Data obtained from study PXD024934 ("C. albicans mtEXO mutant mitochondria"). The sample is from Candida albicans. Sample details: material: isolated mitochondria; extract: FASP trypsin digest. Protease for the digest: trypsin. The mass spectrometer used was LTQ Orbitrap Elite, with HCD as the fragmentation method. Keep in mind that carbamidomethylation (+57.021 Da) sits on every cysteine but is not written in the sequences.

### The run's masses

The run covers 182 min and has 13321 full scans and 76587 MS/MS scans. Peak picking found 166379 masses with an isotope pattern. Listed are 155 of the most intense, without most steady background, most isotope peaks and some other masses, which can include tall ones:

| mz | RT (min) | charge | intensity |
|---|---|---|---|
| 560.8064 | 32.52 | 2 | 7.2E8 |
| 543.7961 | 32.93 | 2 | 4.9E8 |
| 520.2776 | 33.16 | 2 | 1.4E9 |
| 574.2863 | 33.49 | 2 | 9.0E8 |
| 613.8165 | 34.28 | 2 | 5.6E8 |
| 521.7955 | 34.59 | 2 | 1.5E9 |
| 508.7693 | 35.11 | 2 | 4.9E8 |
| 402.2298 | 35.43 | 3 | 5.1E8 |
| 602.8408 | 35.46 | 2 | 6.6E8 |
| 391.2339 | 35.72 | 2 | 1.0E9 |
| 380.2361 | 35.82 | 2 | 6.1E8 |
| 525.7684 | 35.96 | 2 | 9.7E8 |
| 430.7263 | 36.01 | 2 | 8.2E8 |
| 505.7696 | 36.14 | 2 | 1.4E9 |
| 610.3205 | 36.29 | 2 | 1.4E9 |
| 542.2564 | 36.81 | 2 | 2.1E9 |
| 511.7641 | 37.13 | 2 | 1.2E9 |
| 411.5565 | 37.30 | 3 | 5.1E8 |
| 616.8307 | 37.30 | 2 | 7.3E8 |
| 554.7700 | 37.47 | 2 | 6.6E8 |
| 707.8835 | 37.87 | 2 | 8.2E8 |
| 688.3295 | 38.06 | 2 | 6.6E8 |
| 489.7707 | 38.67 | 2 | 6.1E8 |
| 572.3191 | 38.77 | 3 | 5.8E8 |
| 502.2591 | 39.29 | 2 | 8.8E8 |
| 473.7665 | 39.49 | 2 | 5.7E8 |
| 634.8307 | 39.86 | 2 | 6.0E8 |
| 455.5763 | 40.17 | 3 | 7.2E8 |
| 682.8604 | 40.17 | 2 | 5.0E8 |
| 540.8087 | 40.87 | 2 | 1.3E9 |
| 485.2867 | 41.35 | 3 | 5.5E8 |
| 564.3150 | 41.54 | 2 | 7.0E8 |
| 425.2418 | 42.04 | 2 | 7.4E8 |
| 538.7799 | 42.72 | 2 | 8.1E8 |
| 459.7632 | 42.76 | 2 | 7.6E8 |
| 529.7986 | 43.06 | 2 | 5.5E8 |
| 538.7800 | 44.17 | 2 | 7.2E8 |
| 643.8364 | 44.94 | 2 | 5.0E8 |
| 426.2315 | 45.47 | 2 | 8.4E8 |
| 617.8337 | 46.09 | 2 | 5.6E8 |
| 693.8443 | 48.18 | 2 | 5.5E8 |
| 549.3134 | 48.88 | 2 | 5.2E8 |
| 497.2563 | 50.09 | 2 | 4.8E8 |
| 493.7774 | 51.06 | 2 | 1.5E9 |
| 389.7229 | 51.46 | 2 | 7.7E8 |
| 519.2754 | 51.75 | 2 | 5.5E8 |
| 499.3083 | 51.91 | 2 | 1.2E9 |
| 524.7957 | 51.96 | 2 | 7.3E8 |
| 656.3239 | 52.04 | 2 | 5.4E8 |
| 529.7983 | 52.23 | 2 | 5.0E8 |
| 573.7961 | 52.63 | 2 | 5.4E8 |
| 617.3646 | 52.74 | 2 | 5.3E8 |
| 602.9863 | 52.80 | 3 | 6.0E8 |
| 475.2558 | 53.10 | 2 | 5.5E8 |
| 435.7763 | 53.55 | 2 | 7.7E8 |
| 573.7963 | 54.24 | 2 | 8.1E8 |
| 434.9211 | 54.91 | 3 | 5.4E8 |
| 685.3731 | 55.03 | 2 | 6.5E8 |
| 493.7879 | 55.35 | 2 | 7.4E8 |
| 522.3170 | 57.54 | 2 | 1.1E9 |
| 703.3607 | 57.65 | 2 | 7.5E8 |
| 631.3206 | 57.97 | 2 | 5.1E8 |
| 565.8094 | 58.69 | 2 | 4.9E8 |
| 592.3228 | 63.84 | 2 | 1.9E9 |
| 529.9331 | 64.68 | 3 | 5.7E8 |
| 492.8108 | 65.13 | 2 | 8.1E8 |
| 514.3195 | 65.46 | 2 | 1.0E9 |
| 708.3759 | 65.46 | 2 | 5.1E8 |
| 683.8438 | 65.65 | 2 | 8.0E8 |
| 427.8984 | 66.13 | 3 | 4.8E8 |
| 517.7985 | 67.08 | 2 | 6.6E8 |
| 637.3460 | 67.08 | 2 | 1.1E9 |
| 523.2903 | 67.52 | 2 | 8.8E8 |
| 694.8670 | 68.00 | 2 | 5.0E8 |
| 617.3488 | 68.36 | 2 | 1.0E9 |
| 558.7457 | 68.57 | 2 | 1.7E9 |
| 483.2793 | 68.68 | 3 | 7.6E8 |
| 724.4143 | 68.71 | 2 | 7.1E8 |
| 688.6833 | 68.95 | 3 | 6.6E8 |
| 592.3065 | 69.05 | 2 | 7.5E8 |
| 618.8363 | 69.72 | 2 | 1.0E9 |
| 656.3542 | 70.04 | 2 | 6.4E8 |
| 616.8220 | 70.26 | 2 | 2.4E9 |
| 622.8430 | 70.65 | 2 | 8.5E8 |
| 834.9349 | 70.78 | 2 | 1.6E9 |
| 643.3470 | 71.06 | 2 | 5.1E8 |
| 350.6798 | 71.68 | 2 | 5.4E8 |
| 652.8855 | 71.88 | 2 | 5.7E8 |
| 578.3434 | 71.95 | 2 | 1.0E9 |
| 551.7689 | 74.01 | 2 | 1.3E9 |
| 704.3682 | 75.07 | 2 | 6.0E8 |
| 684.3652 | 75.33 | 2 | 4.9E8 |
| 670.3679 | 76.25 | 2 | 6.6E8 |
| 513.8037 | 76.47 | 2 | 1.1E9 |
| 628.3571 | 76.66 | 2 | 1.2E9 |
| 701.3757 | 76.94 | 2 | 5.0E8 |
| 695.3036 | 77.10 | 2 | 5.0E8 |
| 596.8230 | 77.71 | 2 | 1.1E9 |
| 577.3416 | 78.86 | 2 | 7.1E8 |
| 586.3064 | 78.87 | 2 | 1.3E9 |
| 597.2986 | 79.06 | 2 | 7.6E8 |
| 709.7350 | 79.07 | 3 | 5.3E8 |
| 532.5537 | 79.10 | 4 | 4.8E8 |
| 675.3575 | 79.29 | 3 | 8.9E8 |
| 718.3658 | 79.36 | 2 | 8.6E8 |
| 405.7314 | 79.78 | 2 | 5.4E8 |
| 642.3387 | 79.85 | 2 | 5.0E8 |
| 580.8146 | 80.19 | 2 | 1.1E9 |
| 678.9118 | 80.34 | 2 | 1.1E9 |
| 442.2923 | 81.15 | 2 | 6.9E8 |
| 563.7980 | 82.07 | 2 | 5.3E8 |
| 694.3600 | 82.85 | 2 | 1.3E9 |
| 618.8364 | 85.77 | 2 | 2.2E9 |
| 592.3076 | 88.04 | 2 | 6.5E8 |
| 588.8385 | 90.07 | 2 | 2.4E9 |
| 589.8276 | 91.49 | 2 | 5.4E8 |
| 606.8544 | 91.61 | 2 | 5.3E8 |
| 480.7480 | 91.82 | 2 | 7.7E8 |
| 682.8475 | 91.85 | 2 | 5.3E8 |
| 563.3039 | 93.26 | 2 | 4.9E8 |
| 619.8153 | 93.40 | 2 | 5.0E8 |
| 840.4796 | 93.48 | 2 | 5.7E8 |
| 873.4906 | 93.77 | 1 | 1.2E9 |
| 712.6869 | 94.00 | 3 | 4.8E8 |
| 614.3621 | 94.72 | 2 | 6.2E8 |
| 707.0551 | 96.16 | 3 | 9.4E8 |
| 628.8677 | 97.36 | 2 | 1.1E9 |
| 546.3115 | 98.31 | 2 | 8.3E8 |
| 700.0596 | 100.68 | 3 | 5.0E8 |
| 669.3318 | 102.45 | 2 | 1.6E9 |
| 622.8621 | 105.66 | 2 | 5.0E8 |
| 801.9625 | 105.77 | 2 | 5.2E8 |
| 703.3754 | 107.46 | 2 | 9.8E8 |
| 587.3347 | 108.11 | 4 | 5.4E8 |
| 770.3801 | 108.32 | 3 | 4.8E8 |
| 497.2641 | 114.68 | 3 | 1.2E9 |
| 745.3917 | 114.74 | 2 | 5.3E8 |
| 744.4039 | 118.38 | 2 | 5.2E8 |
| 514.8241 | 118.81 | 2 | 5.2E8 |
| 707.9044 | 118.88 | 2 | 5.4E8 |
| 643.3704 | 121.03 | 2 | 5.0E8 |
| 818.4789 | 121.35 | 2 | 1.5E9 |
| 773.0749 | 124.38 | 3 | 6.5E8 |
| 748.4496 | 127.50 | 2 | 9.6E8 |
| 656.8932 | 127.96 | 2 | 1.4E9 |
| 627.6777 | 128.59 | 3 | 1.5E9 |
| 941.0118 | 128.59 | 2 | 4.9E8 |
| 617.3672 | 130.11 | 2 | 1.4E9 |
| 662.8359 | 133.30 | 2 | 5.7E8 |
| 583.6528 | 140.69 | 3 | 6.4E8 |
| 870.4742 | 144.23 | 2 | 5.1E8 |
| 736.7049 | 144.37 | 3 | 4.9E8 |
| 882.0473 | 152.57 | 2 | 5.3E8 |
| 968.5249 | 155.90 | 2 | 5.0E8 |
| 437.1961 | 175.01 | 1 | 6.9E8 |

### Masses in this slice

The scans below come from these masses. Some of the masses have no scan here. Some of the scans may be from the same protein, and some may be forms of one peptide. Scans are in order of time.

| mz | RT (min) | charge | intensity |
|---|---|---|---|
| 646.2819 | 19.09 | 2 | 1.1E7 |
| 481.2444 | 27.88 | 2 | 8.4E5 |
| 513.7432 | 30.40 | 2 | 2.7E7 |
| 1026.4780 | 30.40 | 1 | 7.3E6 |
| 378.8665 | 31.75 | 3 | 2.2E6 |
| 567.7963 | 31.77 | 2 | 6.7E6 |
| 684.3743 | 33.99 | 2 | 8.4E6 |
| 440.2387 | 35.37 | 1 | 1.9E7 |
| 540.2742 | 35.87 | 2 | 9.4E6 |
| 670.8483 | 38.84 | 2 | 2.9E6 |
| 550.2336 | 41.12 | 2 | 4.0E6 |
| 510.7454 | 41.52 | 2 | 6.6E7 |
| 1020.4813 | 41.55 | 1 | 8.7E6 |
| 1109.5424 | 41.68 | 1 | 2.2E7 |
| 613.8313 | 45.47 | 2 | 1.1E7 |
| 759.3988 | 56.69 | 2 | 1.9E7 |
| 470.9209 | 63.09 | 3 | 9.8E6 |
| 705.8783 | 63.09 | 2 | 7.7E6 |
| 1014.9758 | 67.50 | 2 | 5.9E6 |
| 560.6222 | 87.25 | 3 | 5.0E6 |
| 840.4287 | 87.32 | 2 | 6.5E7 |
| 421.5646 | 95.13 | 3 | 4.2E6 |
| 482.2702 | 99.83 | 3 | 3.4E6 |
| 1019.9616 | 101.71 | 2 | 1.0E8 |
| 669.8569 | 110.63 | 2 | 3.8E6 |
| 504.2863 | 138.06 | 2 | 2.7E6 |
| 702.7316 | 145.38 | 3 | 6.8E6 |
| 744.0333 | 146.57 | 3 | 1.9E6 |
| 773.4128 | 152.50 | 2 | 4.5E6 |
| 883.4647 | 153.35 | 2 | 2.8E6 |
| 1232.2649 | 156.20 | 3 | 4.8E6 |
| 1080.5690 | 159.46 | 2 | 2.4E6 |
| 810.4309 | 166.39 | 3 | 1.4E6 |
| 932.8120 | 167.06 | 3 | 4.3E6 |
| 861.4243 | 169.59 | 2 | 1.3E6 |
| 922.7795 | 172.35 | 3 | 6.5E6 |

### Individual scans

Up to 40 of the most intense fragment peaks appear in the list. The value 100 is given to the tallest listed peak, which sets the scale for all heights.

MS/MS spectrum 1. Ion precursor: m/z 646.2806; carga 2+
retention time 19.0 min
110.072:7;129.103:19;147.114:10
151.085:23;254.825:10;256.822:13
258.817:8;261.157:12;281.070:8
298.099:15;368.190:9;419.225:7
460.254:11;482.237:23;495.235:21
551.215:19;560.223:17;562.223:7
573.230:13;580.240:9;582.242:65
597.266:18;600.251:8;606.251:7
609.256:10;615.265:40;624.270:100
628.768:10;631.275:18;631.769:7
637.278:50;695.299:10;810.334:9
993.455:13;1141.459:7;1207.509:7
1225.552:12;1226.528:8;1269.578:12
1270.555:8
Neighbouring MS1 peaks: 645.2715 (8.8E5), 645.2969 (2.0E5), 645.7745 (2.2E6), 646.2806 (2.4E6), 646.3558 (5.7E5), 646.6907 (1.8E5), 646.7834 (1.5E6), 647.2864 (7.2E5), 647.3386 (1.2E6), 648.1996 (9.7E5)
Top candidate: no reliable match

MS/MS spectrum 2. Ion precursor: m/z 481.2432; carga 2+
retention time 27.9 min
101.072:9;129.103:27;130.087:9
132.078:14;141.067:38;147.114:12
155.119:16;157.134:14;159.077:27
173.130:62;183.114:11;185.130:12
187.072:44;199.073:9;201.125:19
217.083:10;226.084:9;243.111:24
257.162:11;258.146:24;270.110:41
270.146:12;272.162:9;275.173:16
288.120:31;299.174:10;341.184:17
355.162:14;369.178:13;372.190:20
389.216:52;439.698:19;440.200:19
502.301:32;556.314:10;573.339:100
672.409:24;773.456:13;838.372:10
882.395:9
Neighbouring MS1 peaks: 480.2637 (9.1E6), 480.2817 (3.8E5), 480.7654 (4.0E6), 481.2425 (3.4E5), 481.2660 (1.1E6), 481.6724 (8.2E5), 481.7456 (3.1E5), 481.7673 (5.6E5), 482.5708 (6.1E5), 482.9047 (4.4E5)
Top candidate: LDNCVVNK
Estimated confidence: toss-up, 60%
Other candidates: another sequence or form - toss-up, 40%
Source protein: non-specific serine/threonine protein kinase (RTK1, A0A1D8PK98), if the peptide is right
Annotated peaks: 147.114: y1 +K | 129.103: y1-H2O | 130.087: y1-NH3 | 201.125: a2
Probably mixed in: ADTVAINQK (2+, m/z 480.26): 187.072: b2 | 275.173: y2 | 288.120: b3 | 389.216: y3 | 502.301: y4 | 573.339: y5 | 773.456: y7

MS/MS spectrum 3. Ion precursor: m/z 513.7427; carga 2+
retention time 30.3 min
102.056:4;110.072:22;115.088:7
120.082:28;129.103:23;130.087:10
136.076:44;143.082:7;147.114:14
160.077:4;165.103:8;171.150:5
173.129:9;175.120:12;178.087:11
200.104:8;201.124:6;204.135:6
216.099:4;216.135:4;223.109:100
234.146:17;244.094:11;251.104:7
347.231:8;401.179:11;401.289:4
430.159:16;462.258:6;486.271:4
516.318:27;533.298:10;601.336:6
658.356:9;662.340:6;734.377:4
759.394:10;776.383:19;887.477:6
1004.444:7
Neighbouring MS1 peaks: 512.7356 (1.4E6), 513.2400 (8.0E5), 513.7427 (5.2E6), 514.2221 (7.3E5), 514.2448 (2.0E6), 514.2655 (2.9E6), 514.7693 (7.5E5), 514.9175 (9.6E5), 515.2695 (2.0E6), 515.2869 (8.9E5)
Top candidate: SYNEADISK
Estimated confidence: near certain, 99%
Source protein: Mitochondrial import inner membrane translocase subunit TIM10 (TIM10, A0A8H6BZE8)
Annotated peaks: 147.114: y1 +K | 234.146: y2 +S | 347.231: y3 +I | 462.258: y4 +D | 533.298: y5 +A | 662.340: y6 +E | 776.383: y7 +N | 251.104: b2 +SY | 129.103: y1-H2O | 130.087: y1-NH3 | 216.135: y2-H2O | 223.109: a2 | 173.129: int IS-CO | 201.124: int IS | 216.099: int NE-CO | 244.094: int NE | 430.159: int NEAD | 102.056: immonium E | 136.076: immonium Y

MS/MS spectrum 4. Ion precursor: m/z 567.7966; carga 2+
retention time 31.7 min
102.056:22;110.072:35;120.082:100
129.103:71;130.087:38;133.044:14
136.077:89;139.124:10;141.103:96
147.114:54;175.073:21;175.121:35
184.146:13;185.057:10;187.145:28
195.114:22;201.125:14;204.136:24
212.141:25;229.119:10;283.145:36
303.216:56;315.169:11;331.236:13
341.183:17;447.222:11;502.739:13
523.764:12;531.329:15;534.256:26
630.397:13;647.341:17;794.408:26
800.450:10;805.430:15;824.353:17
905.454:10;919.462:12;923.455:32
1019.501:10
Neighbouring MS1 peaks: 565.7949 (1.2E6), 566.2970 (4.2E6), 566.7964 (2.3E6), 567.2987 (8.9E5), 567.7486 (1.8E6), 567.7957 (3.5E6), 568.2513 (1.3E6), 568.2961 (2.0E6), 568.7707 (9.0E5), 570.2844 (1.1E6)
Top candidate: LDNCVIDKR at M+2
Estimated confidence: very likely, 90%
Source protein: non-specific serine/threonine protein kinase (NPR1, A0A1D8PDY7)
Annotated peaks: 175.121: y1 +R | 303.216: y2 +K | 531.329: y4 +ID | 630.397: y5 +V | 1019.501: y8 +DNC | 229.119: b2 +LD | 201.125: a2 | 315.169: a3 | 133.044: immonium C(cam)

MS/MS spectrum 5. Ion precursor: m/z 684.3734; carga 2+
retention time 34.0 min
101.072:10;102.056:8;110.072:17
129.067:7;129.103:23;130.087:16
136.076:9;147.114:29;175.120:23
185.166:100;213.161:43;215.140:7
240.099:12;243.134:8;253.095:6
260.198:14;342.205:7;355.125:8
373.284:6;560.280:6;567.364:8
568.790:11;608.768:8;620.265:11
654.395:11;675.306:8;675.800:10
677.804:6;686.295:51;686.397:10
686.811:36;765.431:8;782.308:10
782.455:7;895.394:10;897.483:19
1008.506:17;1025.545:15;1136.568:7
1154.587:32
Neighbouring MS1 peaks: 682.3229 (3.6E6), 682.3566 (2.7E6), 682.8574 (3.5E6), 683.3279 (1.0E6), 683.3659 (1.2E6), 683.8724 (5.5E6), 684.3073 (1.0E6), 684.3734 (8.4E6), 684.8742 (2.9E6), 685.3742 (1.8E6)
Top candidate: no peptide assigned

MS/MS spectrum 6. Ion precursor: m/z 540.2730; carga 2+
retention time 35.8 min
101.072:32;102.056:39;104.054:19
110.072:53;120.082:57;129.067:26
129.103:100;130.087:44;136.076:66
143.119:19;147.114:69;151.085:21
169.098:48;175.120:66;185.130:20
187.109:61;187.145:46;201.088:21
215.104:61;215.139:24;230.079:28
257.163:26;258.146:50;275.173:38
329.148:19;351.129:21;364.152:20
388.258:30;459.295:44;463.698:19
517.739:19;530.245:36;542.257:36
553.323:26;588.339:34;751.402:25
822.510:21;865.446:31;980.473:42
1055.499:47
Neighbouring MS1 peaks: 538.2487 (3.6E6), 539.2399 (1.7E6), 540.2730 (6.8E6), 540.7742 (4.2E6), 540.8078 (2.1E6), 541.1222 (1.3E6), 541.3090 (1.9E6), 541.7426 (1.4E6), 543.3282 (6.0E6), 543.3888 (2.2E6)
Top candidate: VDNYEALQK
Estimated confidence: near certain, 99%
Source protein: Triglyceride lipase (CAALFM_CR02570CA, Q59LU6)
Annotated peaks: 147.114: y1 +K | 275.173: y2 +Q | 388.258: y3 +L | 459.295: y4 +A | 588.339: y5 +E | 751.402: y6 +Y | 865.446: y7 +N | 980.473: y8 +D | 215.104: b2 +VD | 329.148: b3 +N | 129.103: y1-H2O | 130.087: y1-NH3 | 257.163: y2-H2O | 258.146: y2-NH3 | 187.109: a2 | 185.130: int AL | 201.088: int EA | 230.079: int DN | 364.152: int YEA | 101.072: immonium Q | 102.056: immonium E | 136.076: immonium Y

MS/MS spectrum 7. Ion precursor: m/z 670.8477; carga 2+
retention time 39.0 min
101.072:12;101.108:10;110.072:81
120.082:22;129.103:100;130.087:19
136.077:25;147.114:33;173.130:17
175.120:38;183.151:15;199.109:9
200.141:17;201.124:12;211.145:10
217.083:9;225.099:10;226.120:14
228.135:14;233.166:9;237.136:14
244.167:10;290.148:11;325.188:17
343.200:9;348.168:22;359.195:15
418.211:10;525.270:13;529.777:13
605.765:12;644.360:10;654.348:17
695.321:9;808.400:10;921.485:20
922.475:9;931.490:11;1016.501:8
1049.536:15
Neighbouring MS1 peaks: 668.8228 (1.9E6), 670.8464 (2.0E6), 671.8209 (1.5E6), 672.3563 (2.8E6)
Top candidate: KYPQIYGTNEK
Estimated confidence: toss-up, 60%
Other candidates: another sequence or form - toss-up, 40%
Source protein: Bromo domain-containing protein (CAALFM_C504640CA, A0A1D8PP04), if the peptide is right
Annotated peaks: 147.114: y1 +K | 1049.536: y9 | 525.270: y9++ | 129.103: y1-H2O | 130.087: y1-NH3 | 101.108: a1 | 101.072: immonium Q | 136.077: immonium Y

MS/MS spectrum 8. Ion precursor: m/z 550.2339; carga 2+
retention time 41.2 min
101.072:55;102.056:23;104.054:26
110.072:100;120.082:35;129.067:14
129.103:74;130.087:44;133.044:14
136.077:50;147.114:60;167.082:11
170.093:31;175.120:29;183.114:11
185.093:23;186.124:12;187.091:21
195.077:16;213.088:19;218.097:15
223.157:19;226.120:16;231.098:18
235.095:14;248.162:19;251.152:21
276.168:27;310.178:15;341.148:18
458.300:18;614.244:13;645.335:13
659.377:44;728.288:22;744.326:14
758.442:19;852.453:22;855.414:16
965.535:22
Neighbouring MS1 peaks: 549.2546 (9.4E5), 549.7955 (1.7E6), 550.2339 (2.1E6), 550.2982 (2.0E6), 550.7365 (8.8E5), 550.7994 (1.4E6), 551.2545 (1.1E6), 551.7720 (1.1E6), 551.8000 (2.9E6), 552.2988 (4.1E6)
Top candidate: EEINCCFK
Estimated confidence: very likely, 90%
Source protein: non-specific serine/threonine protein kinase (NPR1, A0A1D8PDY7)
Annotated peaks: 147.114: y1 +K | 614.244: y4 +CCF | 728.288: y5 +N | 129.103: y1-H2O | 130.087: y1-NH3 | 276.168: y2-H2O | 102.056: a1 | 231.098: a2 | 120.082: immonium F | 133.044: immonium C(cam)

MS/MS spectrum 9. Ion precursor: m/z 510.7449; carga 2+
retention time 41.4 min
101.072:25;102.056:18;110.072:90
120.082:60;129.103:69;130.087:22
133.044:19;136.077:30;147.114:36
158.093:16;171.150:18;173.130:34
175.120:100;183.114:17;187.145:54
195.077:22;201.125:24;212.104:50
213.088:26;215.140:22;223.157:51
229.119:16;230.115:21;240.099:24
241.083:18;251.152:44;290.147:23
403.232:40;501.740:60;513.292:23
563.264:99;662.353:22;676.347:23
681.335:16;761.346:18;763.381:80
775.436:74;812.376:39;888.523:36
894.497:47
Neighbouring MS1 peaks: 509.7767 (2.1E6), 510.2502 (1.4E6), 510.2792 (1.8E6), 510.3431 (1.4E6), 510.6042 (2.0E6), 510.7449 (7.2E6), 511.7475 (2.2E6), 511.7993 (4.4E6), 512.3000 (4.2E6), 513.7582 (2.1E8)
Top candidate: QESLCLDR
Estimated confidence: near certain, 99%
Source protein: Mitochondrial import inner membrane translocase subunit TIM10 (TIM10, A0A8H6BZE8)
Annotated peaks: 175.120: y1 +R | 290.147: y2 +D | 403.232: y3 +L | 563.264: y4 +C | 676.347: y5 +L | 763.381: y6 +S | 158.093: y1-NH3 | 240.099: b2-H2O | 241.083: b2-NH3 | 101.072: a1 | 230.115: a2 | 501.740: precursor-H2O++ | 102.056: immonium E | 133.044: immonium C(cam)

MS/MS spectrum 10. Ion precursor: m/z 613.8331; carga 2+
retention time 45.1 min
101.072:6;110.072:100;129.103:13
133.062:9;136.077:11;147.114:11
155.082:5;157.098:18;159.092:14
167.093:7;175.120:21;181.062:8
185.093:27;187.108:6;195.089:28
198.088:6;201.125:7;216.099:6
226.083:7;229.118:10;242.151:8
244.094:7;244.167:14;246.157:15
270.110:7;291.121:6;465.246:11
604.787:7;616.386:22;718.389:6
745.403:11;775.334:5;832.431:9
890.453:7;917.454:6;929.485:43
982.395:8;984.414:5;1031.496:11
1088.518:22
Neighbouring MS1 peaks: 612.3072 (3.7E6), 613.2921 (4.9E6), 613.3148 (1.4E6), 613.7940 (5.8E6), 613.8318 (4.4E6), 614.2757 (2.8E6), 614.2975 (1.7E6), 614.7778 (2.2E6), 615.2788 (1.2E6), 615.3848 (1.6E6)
Top candidate: SPLPNSTNQLR
Estimated confidence: near certain, 99%
Source protein: Triglyceride lipase (CAALFM_CR02570CA, Q59LU6)
Annotated peaks: 175.120: y1 +R | 718.389: y6 | 832.431: y7 +N | 929.485: y8 +P | 465.246: y8++ | 185.093: b2 +SP | 157.098: a2 | 101.072: immonium Q
Probably mixed in: HGNGDAWLEAR (2+, m/z 613.29): 195.089: b2 | 246.157: y2 | 745.403: y6 | 917.454: y8 | 1031.496: y9 | 1088.518: y10

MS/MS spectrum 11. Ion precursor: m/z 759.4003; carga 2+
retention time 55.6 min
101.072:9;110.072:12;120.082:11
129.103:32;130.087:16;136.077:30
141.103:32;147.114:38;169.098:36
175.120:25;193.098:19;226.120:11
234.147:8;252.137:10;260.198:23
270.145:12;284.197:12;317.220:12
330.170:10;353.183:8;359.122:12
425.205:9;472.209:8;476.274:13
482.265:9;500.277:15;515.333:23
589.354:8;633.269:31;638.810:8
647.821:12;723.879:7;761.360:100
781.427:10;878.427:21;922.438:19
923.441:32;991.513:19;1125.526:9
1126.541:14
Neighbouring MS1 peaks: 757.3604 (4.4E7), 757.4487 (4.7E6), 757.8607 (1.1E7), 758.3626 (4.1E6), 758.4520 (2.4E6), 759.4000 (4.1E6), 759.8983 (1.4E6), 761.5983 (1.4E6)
Top candidate: APGSTLISSDQSNLK
Estimated confidence: near certain, 99%
Source protein: Triglyceride lipase (CAALFM_CR02570CA, Q59LU6)
Annotated peaks: 147.114: y1 +K | 260.198: y2 +L | 878.427: y8 | 991.513: y9 +I | 723.879: y14++ | 169.098: b2 +AP | 226.120: b3 +G | 129.103: y1-H2O | 130.087: y1-NH3 | 1126.541: b12-H2O | 141.103: a2 | 101.072: immonium Q

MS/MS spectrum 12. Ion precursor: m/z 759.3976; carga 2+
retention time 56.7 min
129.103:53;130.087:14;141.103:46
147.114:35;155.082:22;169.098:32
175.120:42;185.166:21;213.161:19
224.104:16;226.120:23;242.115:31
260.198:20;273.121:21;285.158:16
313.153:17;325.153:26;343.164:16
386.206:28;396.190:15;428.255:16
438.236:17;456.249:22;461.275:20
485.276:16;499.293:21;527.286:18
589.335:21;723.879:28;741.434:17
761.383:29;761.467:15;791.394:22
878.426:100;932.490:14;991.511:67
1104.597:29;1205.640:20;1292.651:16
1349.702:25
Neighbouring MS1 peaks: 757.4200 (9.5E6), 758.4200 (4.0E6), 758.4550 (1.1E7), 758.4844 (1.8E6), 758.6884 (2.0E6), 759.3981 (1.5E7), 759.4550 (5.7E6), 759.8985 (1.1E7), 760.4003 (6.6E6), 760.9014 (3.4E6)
The same precursor as scan 11. Shared peaks include that scan's b2, b3, y1, y2, y8, y9 and y14++.
Top candidate: APGSTLISSDQSNLK
Estimated confidence: near certain, 99%
Source protein: Triglyceride lipase (CAALFM_CR02570CA, Q59LU6)
Annotated peaks: 147.114: y1 +K | 260.198: y2 +L | 461.275: y4 +SN | 589.335: y5 +Q | 791.394: y7 +SD | 878.426: y8 +S | 991.511: y9 +I | 1104.597: y10 +L | 1205.640: y11 +T | 1349.702: y13 +GS | 723.879: y14++ +P | 169.098: b2 +AP | 226.120: b3 +G | 313.153: b4 +S | 527.286: b6 +TL | 129.103: y1-H2O | 130.087: y1-NH3 | 396.190: b5-H2O | 141.103: a2 | 285.158: a4 | 499.293: a6 | 155.082: int PG | 224.104: int PGS-H2O | 242.115: int PGS | 343.164: int PGST | 456.249: int PGSTL

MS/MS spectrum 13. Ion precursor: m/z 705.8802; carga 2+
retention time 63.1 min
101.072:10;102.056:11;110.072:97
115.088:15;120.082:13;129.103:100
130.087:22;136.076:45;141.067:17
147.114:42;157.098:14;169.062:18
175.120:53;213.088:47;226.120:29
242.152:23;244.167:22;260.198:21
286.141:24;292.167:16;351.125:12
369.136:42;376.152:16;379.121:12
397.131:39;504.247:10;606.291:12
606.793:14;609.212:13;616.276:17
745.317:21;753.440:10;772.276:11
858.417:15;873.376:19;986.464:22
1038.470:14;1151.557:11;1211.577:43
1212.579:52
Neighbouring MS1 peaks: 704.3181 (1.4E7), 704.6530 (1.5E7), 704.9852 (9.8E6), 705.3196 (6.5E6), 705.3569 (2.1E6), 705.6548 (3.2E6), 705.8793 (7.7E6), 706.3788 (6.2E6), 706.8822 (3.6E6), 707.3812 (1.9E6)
Top candidate: VGEMLQHENIIK
Estimated confidence: near certain, 99%
Source protein: non-specific serine/threonine protein kinase (RTK1, A0A1D8PK98)
Annotated peaks: 147.114: y1 +K | 260.198: y2 +I | 157.098: b2 +VG | 286.141: b3 +E | 1038.470: b9 | 1151.557: b10 +I | 130.087: y1-NH3 | 129.103: a2 | 101.072: immonium Q | 102.056: immonium E | 110.072: immonium H

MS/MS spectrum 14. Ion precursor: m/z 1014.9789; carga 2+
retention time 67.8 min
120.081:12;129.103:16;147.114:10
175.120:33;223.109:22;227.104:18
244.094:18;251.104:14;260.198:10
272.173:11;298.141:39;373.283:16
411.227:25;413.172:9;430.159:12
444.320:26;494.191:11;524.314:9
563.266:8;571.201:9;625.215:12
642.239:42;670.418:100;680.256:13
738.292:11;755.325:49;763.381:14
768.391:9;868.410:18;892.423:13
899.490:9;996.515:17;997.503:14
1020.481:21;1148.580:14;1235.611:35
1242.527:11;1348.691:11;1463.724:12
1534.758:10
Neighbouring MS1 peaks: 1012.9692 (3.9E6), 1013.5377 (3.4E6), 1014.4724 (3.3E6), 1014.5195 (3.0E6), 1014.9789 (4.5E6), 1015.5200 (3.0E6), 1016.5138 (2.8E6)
Top candidate: SYNEADISKQESLCLDR at M+1
Estimated confidence: near certain, 99%
Source protein: Mitochondrial import inner membrane translocase subunit TIM10 (TIM10, A0A8H6BZE8)
Annotated peaks: 175.120: y1 +R | 563.266: y4 +CLD | 763.381: y6 +SL | 892.423: y7 +E | 1020.481: y8 +Q | 1148.580: y9 +K | 1235.611: y10 +S | 1348.691: y11 +I | 1463.724: y12 +D | 1534.758: y13 +A | 251.104: b2 +SY | 494.191: b4 +NE | 680.256: b6 +AD | 223.109: a2 | 430.159: int NEAD

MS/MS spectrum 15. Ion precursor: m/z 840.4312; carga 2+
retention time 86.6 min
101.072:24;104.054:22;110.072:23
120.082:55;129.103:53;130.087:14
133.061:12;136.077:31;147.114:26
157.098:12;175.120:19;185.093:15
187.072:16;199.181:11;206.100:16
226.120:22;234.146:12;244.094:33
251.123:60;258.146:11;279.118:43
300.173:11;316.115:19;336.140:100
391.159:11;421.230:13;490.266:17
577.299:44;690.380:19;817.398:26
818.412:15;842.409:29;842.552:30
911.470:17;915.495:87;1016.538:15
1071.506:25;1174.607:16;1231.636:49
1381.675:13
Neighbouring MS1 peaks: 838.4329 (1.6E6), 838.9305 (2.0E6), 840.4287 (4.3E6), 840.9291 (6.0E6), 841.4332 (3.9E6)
Top candidate: MFGLGGTTPQISSQQK
Estimated confidence: near certain, 99%
Source protein: Mitochondrial import inner membrane translocase subunit TIM10 (TIM10, A0A8H6BZE8)
Annotated peaks: 147.114: y1 +K | 490.266: y4 +SQQ | 577.299: y5 +S | 690.380: y6 +I | 915.495: y8 +PQ | 1016.538: y9 +T | 1174.607: y11 +GT | 1231.636: y12 +G | 279.118: b2 +MF | 336.140: b3 +G | 129.103: y1-H2O | 130.087: y1-NH3 | 258.146: y2-NH3 | 251.123: a2 | 226.120: int PQ | 101.072: immonium Q | 104.054: immonium M | 120.082: immonium F

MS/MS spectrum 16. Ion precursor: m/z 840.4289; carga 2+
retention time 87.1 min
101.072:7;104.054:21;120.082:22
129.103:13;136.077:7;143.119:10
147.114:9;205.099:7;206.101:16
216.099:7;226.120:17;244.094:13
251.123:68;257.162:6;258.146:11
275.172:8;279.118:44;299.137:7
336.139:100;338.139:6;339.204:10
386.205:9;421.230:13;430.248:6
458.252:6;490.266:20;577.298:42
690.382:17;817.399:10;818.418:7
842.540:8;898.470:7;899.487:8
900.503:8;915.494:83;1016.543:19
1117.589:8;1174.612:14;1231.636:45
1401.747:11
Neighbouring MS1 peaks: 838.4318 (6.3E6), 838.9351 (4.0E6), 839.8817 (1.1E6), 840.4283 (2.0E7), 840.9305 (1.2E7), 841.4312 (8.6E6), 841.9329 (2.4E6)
Same precursor as scan 15. Shared peaks include that scan's y1, y4, y5, y6, y8, y9, y11 and y12.
Top candidate: MFGLGGTTPQISSQQK
Estimated confidence: near certain, 99%
Source protein: Mitochondrial import inner membrane translocase subunit TIM10 (TIM10, A0A8H6BZE8)
Annotated peaks: 147.114: y1 +K | 275.172: y2 +Q | 490.266: y4 +SQ | 577.298: y5 +S | 690.382: y6 +I | 915.494: y8 +PQ | 458.252: y8++ | 1016.543: y9 +T | 1117.589: y10 +T | 1174.612: y11 +G | 1231.636: y12 +G | 1401.747: y14 +GL | 279.118: b2 +MF | 336.139: b3 +G | 129.103: y1-H2O | 257.162: y2-H2O | 258.146: y2-NH3 | 386.205: y3-NH3 | 898.470: y8-NH3 | 251.123: a2 | 205.099: int FG | 216.099: int SQ | 226.120: int PQ | 339.204: int PQI | 101.072: immonium Q | 104.054: immonium M | 120.082: immonium F

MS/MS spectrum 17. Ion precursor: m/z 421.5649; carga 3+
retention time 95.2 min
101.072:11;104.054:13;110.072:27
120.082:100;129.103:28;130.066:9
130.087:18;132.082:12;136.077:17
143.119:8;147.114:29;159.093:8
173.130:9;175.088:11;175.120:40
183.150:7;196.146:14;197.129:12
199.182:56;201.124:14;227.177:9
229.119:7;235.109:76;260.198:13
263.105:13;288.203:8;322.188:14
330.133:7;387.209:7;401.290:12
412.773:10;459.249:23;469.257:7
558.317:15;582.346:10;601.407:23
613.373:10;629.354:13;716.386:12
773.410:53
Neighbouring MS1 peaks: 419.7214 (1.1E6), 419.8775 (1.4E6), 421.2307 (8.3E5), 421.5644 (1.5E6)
Top candidate: LIDFGSAVHFR at M+1
Estimated confidence: near certain, 99%
Source protein: non-specific serine/threonine protein kinase (RTK1, A0A1D8PK98)
Annotated peaks: 175.120: y1 +R | 322.188: y2 +F | 459.249: y3 +H | 558.317: y4 +V | 629.354: y5 +A | 716.386: y6 +S | 773.410: y7 +G | 387.209: y7++ | 227.177: b2 +LI | 199.182: a2 | 201.124: int ID-CO | 229.119: int ID | 235.109: int DF-CO | 263.105: int DF | 110.072: immonium H | 120.082: immonium F

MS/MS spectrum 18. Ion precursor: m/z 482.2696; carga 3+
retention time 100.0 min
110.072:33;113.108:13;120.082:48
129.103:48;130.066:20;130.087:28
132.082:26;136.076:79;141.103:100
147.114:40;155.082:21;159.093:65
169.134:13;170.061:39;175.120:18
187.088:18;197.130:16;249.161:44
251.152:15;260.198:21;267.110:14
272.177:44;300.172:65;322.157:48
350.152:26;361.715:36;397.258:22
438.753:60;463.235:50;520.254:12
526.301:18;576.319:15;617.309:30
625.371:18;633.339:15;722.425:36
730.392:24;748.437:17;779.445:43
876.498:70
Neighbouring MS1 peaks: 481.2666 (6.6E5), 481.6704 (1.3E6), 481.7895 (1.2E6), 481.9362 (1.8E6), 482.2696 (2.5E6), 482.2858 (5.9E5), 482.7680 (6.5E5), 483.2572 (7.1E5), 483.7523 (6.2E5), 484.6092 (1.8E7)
Top candidate: WDDGAKDVIAIIK at M+1
Estimated confidence: toss-up, 60%
Other candidates: another sequence or form - toss-up, 40%
Source protein: Triglyceride lipase (CAALFM_CR02570CA, Q59LU6), if the peptide is right
Annotated peaks: 147.114: y1 +K | 260.198: y2 +I | 129.103: y1-H2O | 130.087: y1-NH3 | 159.093: immonium W

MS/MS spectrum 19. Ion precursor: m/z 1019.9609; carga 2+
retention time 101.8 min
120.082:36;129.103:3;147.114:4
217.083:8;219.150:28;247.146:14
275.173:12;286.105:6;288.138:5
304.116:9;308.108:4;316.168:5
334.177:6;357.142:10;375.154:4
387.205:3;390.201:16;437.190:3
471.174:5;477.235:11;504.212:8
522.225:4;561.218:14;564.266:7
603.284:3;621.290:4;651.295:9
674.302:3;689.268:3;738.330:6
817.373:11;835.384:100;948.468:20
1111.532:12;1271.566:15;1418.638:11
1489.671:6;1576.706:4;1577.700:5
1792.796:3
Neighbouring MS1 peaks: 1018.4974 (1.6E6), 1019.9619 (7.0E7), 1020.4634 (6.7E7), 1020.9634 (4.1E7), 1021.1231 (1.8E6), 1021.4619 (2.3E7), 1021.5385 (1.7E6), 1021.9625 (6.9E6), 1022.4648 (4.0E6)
Top candidate: no reliable match

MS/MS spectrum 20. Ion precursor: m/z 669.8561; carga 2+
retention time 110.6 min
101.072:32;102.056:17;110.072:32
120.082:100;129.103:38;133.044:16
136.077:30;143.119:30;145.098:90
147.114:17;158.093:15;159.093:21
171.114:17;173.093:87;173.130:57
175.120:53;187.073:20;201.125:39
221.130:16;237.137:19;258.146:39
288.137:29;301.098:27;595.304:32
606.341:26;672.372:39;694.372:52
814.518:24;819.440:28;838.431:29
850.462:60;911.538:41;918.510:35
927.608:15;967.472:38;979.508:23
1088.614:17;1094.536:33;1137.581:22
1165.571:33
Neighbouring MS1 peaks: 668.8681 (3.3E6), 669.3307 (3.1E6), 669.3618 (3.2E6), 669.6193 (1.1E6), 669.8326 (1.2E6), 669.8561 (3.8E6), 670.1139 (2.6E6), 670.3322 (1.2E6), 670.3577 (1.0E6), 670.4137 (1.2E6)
Top candidate: none found

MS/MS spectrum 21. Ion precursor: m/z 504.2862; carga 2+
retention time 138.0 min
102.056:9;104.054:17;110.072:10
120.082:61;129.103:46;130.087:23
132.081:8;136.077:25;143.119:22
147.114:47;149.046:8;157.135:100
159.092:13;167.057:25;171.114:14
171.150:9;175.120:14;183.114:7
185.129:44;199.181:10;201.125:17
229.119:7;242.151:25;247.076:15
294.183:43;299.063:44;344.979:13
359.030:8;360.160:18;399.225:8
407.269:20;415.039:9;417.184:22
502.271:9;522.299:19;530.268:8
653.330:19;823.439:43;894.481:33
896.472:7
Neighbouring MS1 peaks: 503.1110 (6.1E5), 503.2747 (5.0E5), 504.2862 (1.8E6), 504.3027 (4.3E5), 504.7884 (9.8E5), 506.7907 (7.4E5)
Top candidate: LAGLMDLFK
Estimated confidence: near certain, 99%
Source protein: Bromo domain-containing protein (CAALFM_C504640CA, A0A1D8PP04)
Annotated peaks: 147.114: y1 +K | 294.183: y2 +F | 407.269: y3 +L | 522.299: y4 +D | 653.330: y5 +M | 823.439: y7 +GL | 894.481: y8 +A | 185.129: b2 +LA | 242.151: b3 +G | 129.103: y1-H2O | 130.087: y1-NH3 | 157.135: a2 | 143.119: int GL-CO | 171.114: int GL | 201.125: int DL-CO | 229.119: int DL | 247.076: int MD | 360.160: int LMD | 417.184: int GLMD | 104.054: immonium M | 120.082: immonium F

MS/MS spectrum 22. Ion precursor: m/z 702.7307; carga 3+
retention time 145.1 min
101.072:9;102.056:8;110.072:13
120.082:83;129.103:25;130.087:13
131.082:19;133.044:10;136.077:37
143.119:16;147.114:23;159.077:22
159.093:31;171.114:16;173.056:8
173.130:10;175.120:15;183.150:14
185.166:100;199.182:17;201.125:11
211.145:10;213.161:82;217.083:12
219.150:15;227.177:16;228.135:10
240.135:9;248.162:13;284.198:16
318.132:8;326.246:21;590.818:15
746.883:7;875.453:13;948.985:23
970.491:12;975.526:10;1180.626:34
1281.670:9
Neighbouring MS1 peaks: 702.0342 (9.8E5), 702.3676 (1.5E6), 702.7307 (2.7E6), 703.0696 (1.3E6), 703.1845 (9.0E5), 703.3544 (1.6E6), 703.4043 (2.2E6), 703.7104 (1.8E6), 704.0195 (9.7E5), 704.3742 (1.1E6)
Top candidate: VLLLGISETPIEDLSHEIK
Estimated confidence: very likely, 90%
Source protein: Bromo domain-containing protein (CAALFM_C504640CA, A0A1D8PP04)
Annotated peaks: 147.114: y1 +K | 970.491: y8 | 1180.626: y10 +PI | 590.818: y10++ | 1281.670: y11 +T | 213.161: b2 +VL | 326.246: b3 +L | 129.103: y1-H2O | 130.087: y1-NH3 | 185.166: a2 | 284.198: int LLG | 318.132: int SET | 102.056: immonium E | 110.072: immonium H

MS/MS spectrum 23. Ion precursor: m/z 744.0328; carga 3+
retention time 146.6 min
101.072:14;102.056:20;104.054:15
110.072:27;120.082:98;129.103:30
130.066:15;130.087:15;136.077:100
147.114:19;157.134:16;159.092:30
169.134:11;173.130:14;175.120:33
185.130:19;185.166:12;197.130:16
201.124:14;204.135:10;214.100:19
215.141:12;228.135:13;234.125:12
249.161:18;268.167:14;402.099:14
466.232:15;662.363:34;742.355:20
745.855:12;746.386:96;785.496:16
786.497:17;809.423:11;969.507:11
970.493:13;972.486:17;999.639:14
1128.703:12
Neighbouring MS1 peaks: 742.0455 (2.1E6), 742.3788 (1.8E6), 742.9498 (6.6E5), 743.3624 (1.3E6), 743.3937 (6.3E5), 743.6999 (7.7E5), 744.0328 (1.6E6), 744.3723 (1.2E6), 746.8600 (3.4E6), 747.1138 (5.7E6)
Top candidate: no confident match

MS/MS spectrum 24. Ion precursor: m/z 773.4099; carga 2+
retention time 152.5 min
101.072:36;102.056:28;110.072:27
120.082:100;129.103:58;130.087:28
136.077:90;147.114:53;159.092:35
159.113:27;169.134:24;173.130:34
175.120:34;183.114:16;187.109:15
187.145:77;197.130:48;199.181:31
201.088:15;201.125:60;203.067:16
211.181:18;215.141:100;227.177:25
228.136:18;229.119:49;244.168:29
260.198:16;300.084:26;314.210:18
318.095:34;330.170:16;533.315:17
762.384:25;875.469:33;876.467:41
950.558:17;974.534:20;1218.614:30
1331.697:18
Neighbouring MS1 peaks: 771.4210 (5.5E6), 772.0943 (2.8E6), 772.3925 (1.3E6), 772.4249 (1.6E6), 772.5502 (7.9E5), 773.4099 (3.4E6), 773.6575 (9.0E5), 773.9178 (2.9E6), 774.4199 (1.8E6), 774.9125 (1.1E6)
Top candidate: ITIDEVLNDSWLK
Estimated confidence: very likely, 90%
Source protein: non-specific serine/threonine protein kinase (NPR1, A0A1D8PDY7)
Annotated peaks: 147.114: y1 +K | 260.198: y2 +L | 533.315: y4 +SW | 762.384: y6 +ND | 875.469: y7 +L | 974.534: y8 +V | 1218.614: y10 +DE | 1331.697: y11 +I | 215.141: b2 +IT | 129.103: y1-H2O | 130.087: y1-NH3 | 197.130: b2-H2O | 187.145: a2 | 330.170: int TID | 102.056: immonium E | 159.092: immonium W

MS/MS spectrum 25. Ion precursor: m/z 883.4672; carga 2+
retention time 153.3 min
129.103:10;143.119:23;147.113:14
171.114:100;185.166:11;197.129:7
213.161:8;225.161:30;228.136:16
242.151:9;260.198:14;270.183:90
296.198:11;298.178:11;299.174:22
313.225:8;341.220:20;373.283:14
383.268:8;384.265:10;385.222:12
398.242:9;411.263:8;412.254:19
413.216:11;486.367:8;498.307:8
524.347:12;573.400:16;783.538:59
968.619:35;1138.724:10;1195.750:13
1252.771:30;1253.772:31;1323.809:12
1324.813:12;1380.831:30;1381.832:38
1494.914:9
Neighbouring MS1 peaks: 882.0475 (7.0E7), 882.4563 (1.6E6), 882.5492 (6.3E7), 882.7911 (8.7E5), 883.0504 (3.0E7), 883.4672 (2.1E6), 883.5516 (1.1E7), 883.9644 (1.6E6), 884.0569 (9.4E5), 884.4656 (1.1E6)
Top candidate: unknown
Some peaks fit a peptide that may have been co-isolated: VAVLGAGGGIGQPLSLLLK (2+, m/z 882.05): 147.113: y1 | 171.114: b2 | 260.198: y2 | 270.183: b3 | 373.283: y3 | 383.268: b4 | 486.367: y4 | 573.400: y5 | 783.538: y7 | 968.619: y9 | 1138.724: y11

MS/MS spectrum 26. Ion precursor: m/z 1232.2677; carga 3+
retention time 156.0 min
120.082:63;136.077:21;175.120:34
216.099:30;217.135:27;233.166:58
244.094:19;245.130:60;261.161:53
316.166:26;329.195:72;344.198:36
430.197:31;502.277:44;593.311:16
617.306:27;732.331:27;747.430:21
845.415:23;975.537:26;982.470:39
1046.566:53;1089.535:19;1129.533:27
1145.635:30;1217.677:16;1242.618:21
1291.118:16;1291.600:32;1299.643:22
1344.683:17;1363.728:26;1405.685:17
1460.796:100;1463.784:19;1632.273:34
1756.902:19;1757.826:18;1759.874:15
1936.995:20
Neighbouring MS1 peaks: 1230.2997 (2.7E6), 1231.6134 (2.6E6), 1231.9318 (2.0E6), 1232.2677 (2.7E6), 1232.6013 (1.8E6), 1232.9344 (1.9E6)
Top candidate: unassigned

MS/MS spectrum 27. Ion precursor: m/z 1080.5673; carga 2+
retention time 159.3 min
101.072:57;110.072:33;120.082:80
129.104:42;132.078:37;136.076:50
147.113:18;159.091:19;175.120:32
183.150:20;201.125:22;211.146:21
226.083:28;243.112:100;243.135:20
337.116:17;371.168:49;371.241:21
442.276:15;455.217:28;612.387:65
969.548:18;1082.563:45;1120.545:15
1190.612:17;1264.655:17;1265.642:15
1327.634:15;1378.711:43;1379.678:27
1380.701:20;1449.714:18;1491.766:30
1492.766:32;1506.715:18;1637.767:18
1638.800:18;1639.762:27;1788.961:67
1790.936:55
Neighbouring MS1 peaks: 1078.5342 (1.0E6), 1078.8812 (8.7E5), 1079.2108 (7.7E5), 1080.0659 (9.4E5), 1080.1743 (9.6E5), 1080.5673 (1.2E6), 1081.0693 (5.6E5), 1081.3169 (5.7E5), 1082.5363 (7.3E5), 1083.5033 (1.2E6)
Top candidate: NQQPSIIFFDEIDGLAPVR at M+1
Estimated confidence: near certain, 99%
Source protein: Bromo domain-containing protein (CAALFM_C504640CA, A0A1D8PP04)
Annotated peaks: 175.120: y1 +R | 371.241: y3 +PV | 442.276: y4 +A | 612.387: y6 +GL | 969.548: y9 +EID | 1378.711: y12 +FFD | 1491.766: y13 +I | 1788.961: y16 +PSI | 243.112: b2 +NQ | 371.168: b3 +Q | 226.083: b2-NH3 | 201.125: int SI | 243.135: int EI | 101.072: immonium Q | 120.082: immonium F | 1492.766: y13 isotope

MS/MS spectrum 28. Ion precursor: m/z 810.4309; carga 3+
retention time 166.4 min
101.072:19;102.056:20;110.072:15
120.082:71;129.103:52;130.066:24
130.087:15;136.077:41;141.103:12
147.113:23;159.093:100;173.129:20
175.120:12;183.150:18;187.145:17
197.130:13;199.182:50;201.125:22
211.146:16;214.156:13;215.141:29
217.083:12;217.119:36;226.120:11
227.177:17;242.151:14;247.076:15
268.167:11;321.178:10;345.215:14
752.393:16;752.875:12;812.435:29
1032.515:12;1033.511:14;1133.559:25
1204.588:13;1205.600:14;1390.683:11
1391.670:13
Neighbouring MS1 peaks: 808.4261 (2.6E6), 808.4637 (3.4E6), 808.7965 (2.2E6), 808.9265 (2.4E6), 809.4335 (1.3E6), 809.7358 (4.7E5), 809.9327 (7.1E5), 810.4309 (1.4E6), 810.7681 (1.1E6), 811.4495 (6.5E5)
Top candidate: no peptide assigned

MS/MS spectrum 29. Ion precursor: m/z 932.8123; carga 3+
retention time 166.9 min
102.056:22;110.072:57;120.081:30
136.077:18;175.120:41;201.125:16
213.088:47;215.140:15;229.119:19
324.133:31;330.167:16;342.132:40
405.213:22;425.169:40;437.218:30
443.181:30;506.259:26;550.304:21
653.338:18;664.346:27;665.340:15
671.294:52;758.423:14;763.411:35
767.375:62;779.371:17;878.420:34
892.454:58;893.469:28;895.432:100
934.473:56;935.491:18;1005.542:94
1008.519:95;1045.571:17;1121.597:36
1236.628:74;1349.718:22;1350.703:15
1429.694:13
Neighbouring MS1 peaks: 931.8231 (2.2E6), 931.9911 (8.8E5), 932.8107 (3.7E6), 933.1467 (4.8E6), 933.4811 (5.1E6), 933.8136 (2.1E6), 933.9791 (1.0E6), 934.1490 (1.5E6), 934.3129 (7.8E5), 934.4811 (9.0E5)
Top candidate: GEHLLNVELPDETIDIIQNFTTER
Estimated confidence: near certain, 99%
Source protein: Triglyceride lipase (CAALFM_CR02570CA, Q59LU6)
Annotated peaks: 175.120: y1 +R | 405.213: y3 +TE | 506.259: y4 +T | 767.375: y6 +NF | 895.432: y7 +Q | 1008.519: y8 +I | 1121.597: y9 +I | 1236.628: y10 +D | 1349.718: y11 +I | 324.133: b3 +GEH | 437.218: b4 +L | 550.304: b5 +L | 664.346: b6 +N | 763.411: b7 +V | 892.454: b8 +E | 1005.542: b9 +L | 1429.694: b13-H2O | 201.125: int VE-CO | 213.088: int PD | 215.140: int TI | 229.119: int VE | 330.167: int TID | 342.132: int PDE | 443.181: int PDET | 671.294: int PDETID | 102.056: immonium E | 110.072: immonium H | 120.081: immonium F

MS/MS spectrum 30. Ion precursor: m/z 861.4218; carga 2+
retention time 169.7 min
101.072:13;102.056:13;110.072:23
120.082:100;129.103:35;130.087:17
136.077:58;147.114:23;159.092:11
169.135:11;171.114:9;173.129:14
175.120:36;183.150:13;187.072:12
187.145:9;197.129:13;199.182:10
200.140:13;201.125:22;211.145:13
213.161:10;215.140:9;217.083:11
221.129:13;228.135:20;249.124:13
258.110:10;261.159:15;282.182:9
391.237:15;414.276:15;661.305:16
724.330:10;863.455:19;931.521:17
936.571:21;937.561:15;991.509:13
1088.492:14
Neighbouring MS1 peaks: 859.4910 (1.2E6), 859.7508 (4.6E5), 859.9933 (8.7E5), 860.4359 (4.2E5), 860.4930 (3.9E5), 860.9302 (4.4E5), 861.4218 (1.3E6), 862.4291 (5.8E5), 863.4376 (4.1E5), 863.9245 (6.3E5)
Top candidate: unknown

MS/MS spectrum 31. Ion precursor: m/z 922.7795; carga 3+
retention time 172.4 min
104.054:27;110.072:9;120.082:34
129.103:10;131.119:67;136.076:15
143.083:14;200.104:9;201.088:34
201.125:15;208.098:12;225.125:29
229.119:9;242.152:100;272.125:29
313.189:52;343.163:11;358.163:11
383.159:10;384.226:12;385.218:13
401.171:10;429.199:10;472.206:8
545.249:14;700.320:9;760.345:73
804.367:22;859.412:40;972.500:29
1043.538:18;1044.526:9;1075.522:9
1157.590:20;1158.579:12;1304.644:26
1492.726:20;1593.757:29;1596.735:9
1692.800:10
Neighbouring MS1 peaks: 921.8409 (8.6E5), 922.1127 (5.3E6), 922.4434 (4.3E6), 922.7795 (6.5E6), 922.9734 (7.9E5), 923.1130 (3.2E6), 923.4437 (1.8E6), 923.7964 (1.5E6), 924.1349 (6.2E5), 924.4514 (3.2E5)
Top candidate: LQAAEAELDMVTGMFNALVSQCHTK at M+2
Estimated confidence: near certain, 99%
Source protein: Mitochondrial import inner membrane translocase subunit TIM10 (TIM10, A0A8H6BZE8)
Annotated peaks: 385.218: y3 +HTK | 545.249: y4 +C | 760.345: y6 +SQ | 859.412: y7 +V | 972.500: y8 +L | 1043.538: y9 +A | 1157.590: y10 +N | 1304.644: y11 +F | 1492.726: y13 +GM | 1593.757: y14 +T | 1692.800: y15 +V | 242.152: b2 +LQ | 313.189: b3 +A | 384.226: b4 +A | 129.103: y1-H2O | 225.125: b2-NH3 | 143.083: int AA | 200.104: int QA | 201.088: int AE | 201.125: int VT | 229.119: int LD | 272.125: int AAE | 343.163: int AAEA | 358.163: int ELD | 401.171: int AEAE | 429.199: int AELD | 104.054: immonium M | 110.072: immonium H | 120.082: immonium F

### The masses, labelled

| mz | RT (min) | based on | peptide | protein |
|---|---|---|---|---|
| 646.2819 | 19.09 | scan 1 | unknown | - |
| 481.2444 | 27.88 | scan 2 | LDNCVVNK (uncertain) | RTK1, if the peptide is right |
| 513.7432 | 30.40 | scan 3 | SYNEADISK | TIM10 |
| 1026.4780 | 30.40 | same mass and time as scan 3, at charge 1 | SYNEADISK | TIM10 |
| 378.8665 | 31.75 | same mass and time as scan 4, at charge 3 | LDNCVIDKR at M+2 | NPR1 |
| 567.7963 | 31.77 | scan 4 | LDNCVIDKR at M+2 | NPR1 |
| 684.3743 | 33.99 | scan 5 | unknown | - |
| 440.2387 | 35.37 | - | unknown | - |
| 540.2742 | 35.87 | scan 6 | VDNYEALQK | Triglyceride lipase (Q59LU6) |
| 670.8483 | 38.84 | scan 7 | KYPQIYGTNEK (uncertain) | Bromo domain-containing protein (A0A1D8PP04), if the peptide is right |
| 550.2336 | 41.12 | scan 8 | EEINCCFK | NPR1 |
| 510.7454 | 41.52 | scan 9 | QESLCLDR | TIM10 |
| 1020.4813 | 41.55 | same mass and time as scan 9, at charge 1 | QESLCLDR | TIM10 |
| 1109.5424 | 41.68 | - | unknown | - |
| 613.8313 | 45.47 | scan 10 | SPLPNSTNQLR | Triglyceride lipase (Q59LU6) |
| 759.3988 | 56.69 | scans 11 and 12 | APGSTLISSDQSNLK | Triglyceride lipase (Q59LU6) |
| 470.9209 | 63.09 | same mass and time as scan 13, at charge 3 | VGEMLQHENIIK | RTK1 |
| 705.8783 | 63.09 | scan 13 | VGEMLQHENIIK | RTK1 |
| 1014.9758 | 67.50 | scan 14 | SYNEADISKQESLCLDR at M+1 | TIM10 |
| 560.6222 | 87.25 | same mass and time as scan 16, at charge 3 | MFGLGGTTPQISSQQK | TIM10 |
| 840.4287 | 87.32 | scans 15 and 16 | MFGLGGTTPQISSQQK | TIM10 |
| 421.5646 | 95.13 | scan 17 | LIDFGSAVHFR at M+1 | RTK1 |
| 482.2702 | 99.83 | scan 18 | WDDGAKDVIAIIK at M+1 (uncertain) | Triglyceride lipase (Q59LU6), if the peptide is right |
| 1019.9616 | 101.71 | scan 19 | unknown | - |
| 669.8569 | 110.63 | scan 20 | unknown | - |
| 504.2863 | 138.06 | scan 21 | LAGLMDLFK | Bromo domain-containing protein (A0A1D8PP04) |
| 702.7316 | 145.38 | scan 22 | VLLLGISETPIEDLSHEIK | Bromo domain-containing protein (A0A1D8PP04) |
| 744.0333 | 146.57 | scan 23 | unknown | - |
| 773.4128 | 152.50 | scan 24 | ITIDEVLNDSWLK | NPR1 |
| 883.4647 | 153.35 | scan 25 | unknown | - |
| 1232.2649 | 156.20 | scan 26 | unknown | - |
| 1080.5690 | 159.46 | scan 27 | NQQPSIIFFDEIDGLAPVR at M+1 | Bromo domain-containing protein (A0A1D8PP04) |
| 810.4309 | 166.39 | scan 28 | unknown | - |
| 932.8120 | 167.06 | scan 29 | GEHLLNVELPDETIDIIQNFTTER | Triglyceride lipase (Q59LU6) |
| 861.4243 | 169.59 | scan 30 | unknown | - |
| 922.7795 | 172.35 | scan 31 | LQAAEAELDMVTGMFNALVSQCHTK at M+2 | TIM10 |

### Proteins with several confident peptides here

- Scans 3, 9, 14, 15, 16 and 31: 5 peptides of Mitochondrial import inner membrane translocase subunit TIM10 (TIM10, A0A8H6BZE8). These scans cover residues 1137-1177 and 1182-1198 of its 1227 residues.
- Scans 4, 8 and 24: 3 peptides of non-specific serine/threonine protein kinase (NPR1, A0A1D8PDY7). These scans cover residues 555-562, 583-591 and 777-789 of its 833 residues.
- Scans 6, 10, 11, 12 and 29: 4 peptides of Triglyceride lipase (CAALFM_CR02570CA, Q59LU6). These scans cover residues 17-31, 41-51, 318-341 and 389-397 of its 401 residues. Scan 18 may belong here too.
- Scans 13 and 17: 2 peptides of non-specific serine/threonine protein kinase (RTK1, A0A1D8PK98). These scans cover residues 235-246 and 330-340 of its 585 residues. Scan 2 may belong here too.
- Scans 21, 22 and 27: 3 peptides of Bromo domain-containing protein (CAALFM_C504640CA, A0A1D8PP04). These scans cover residues 496-514, 843-861 and 953-961 of its 1314 residues. Scan 7 may belong here too.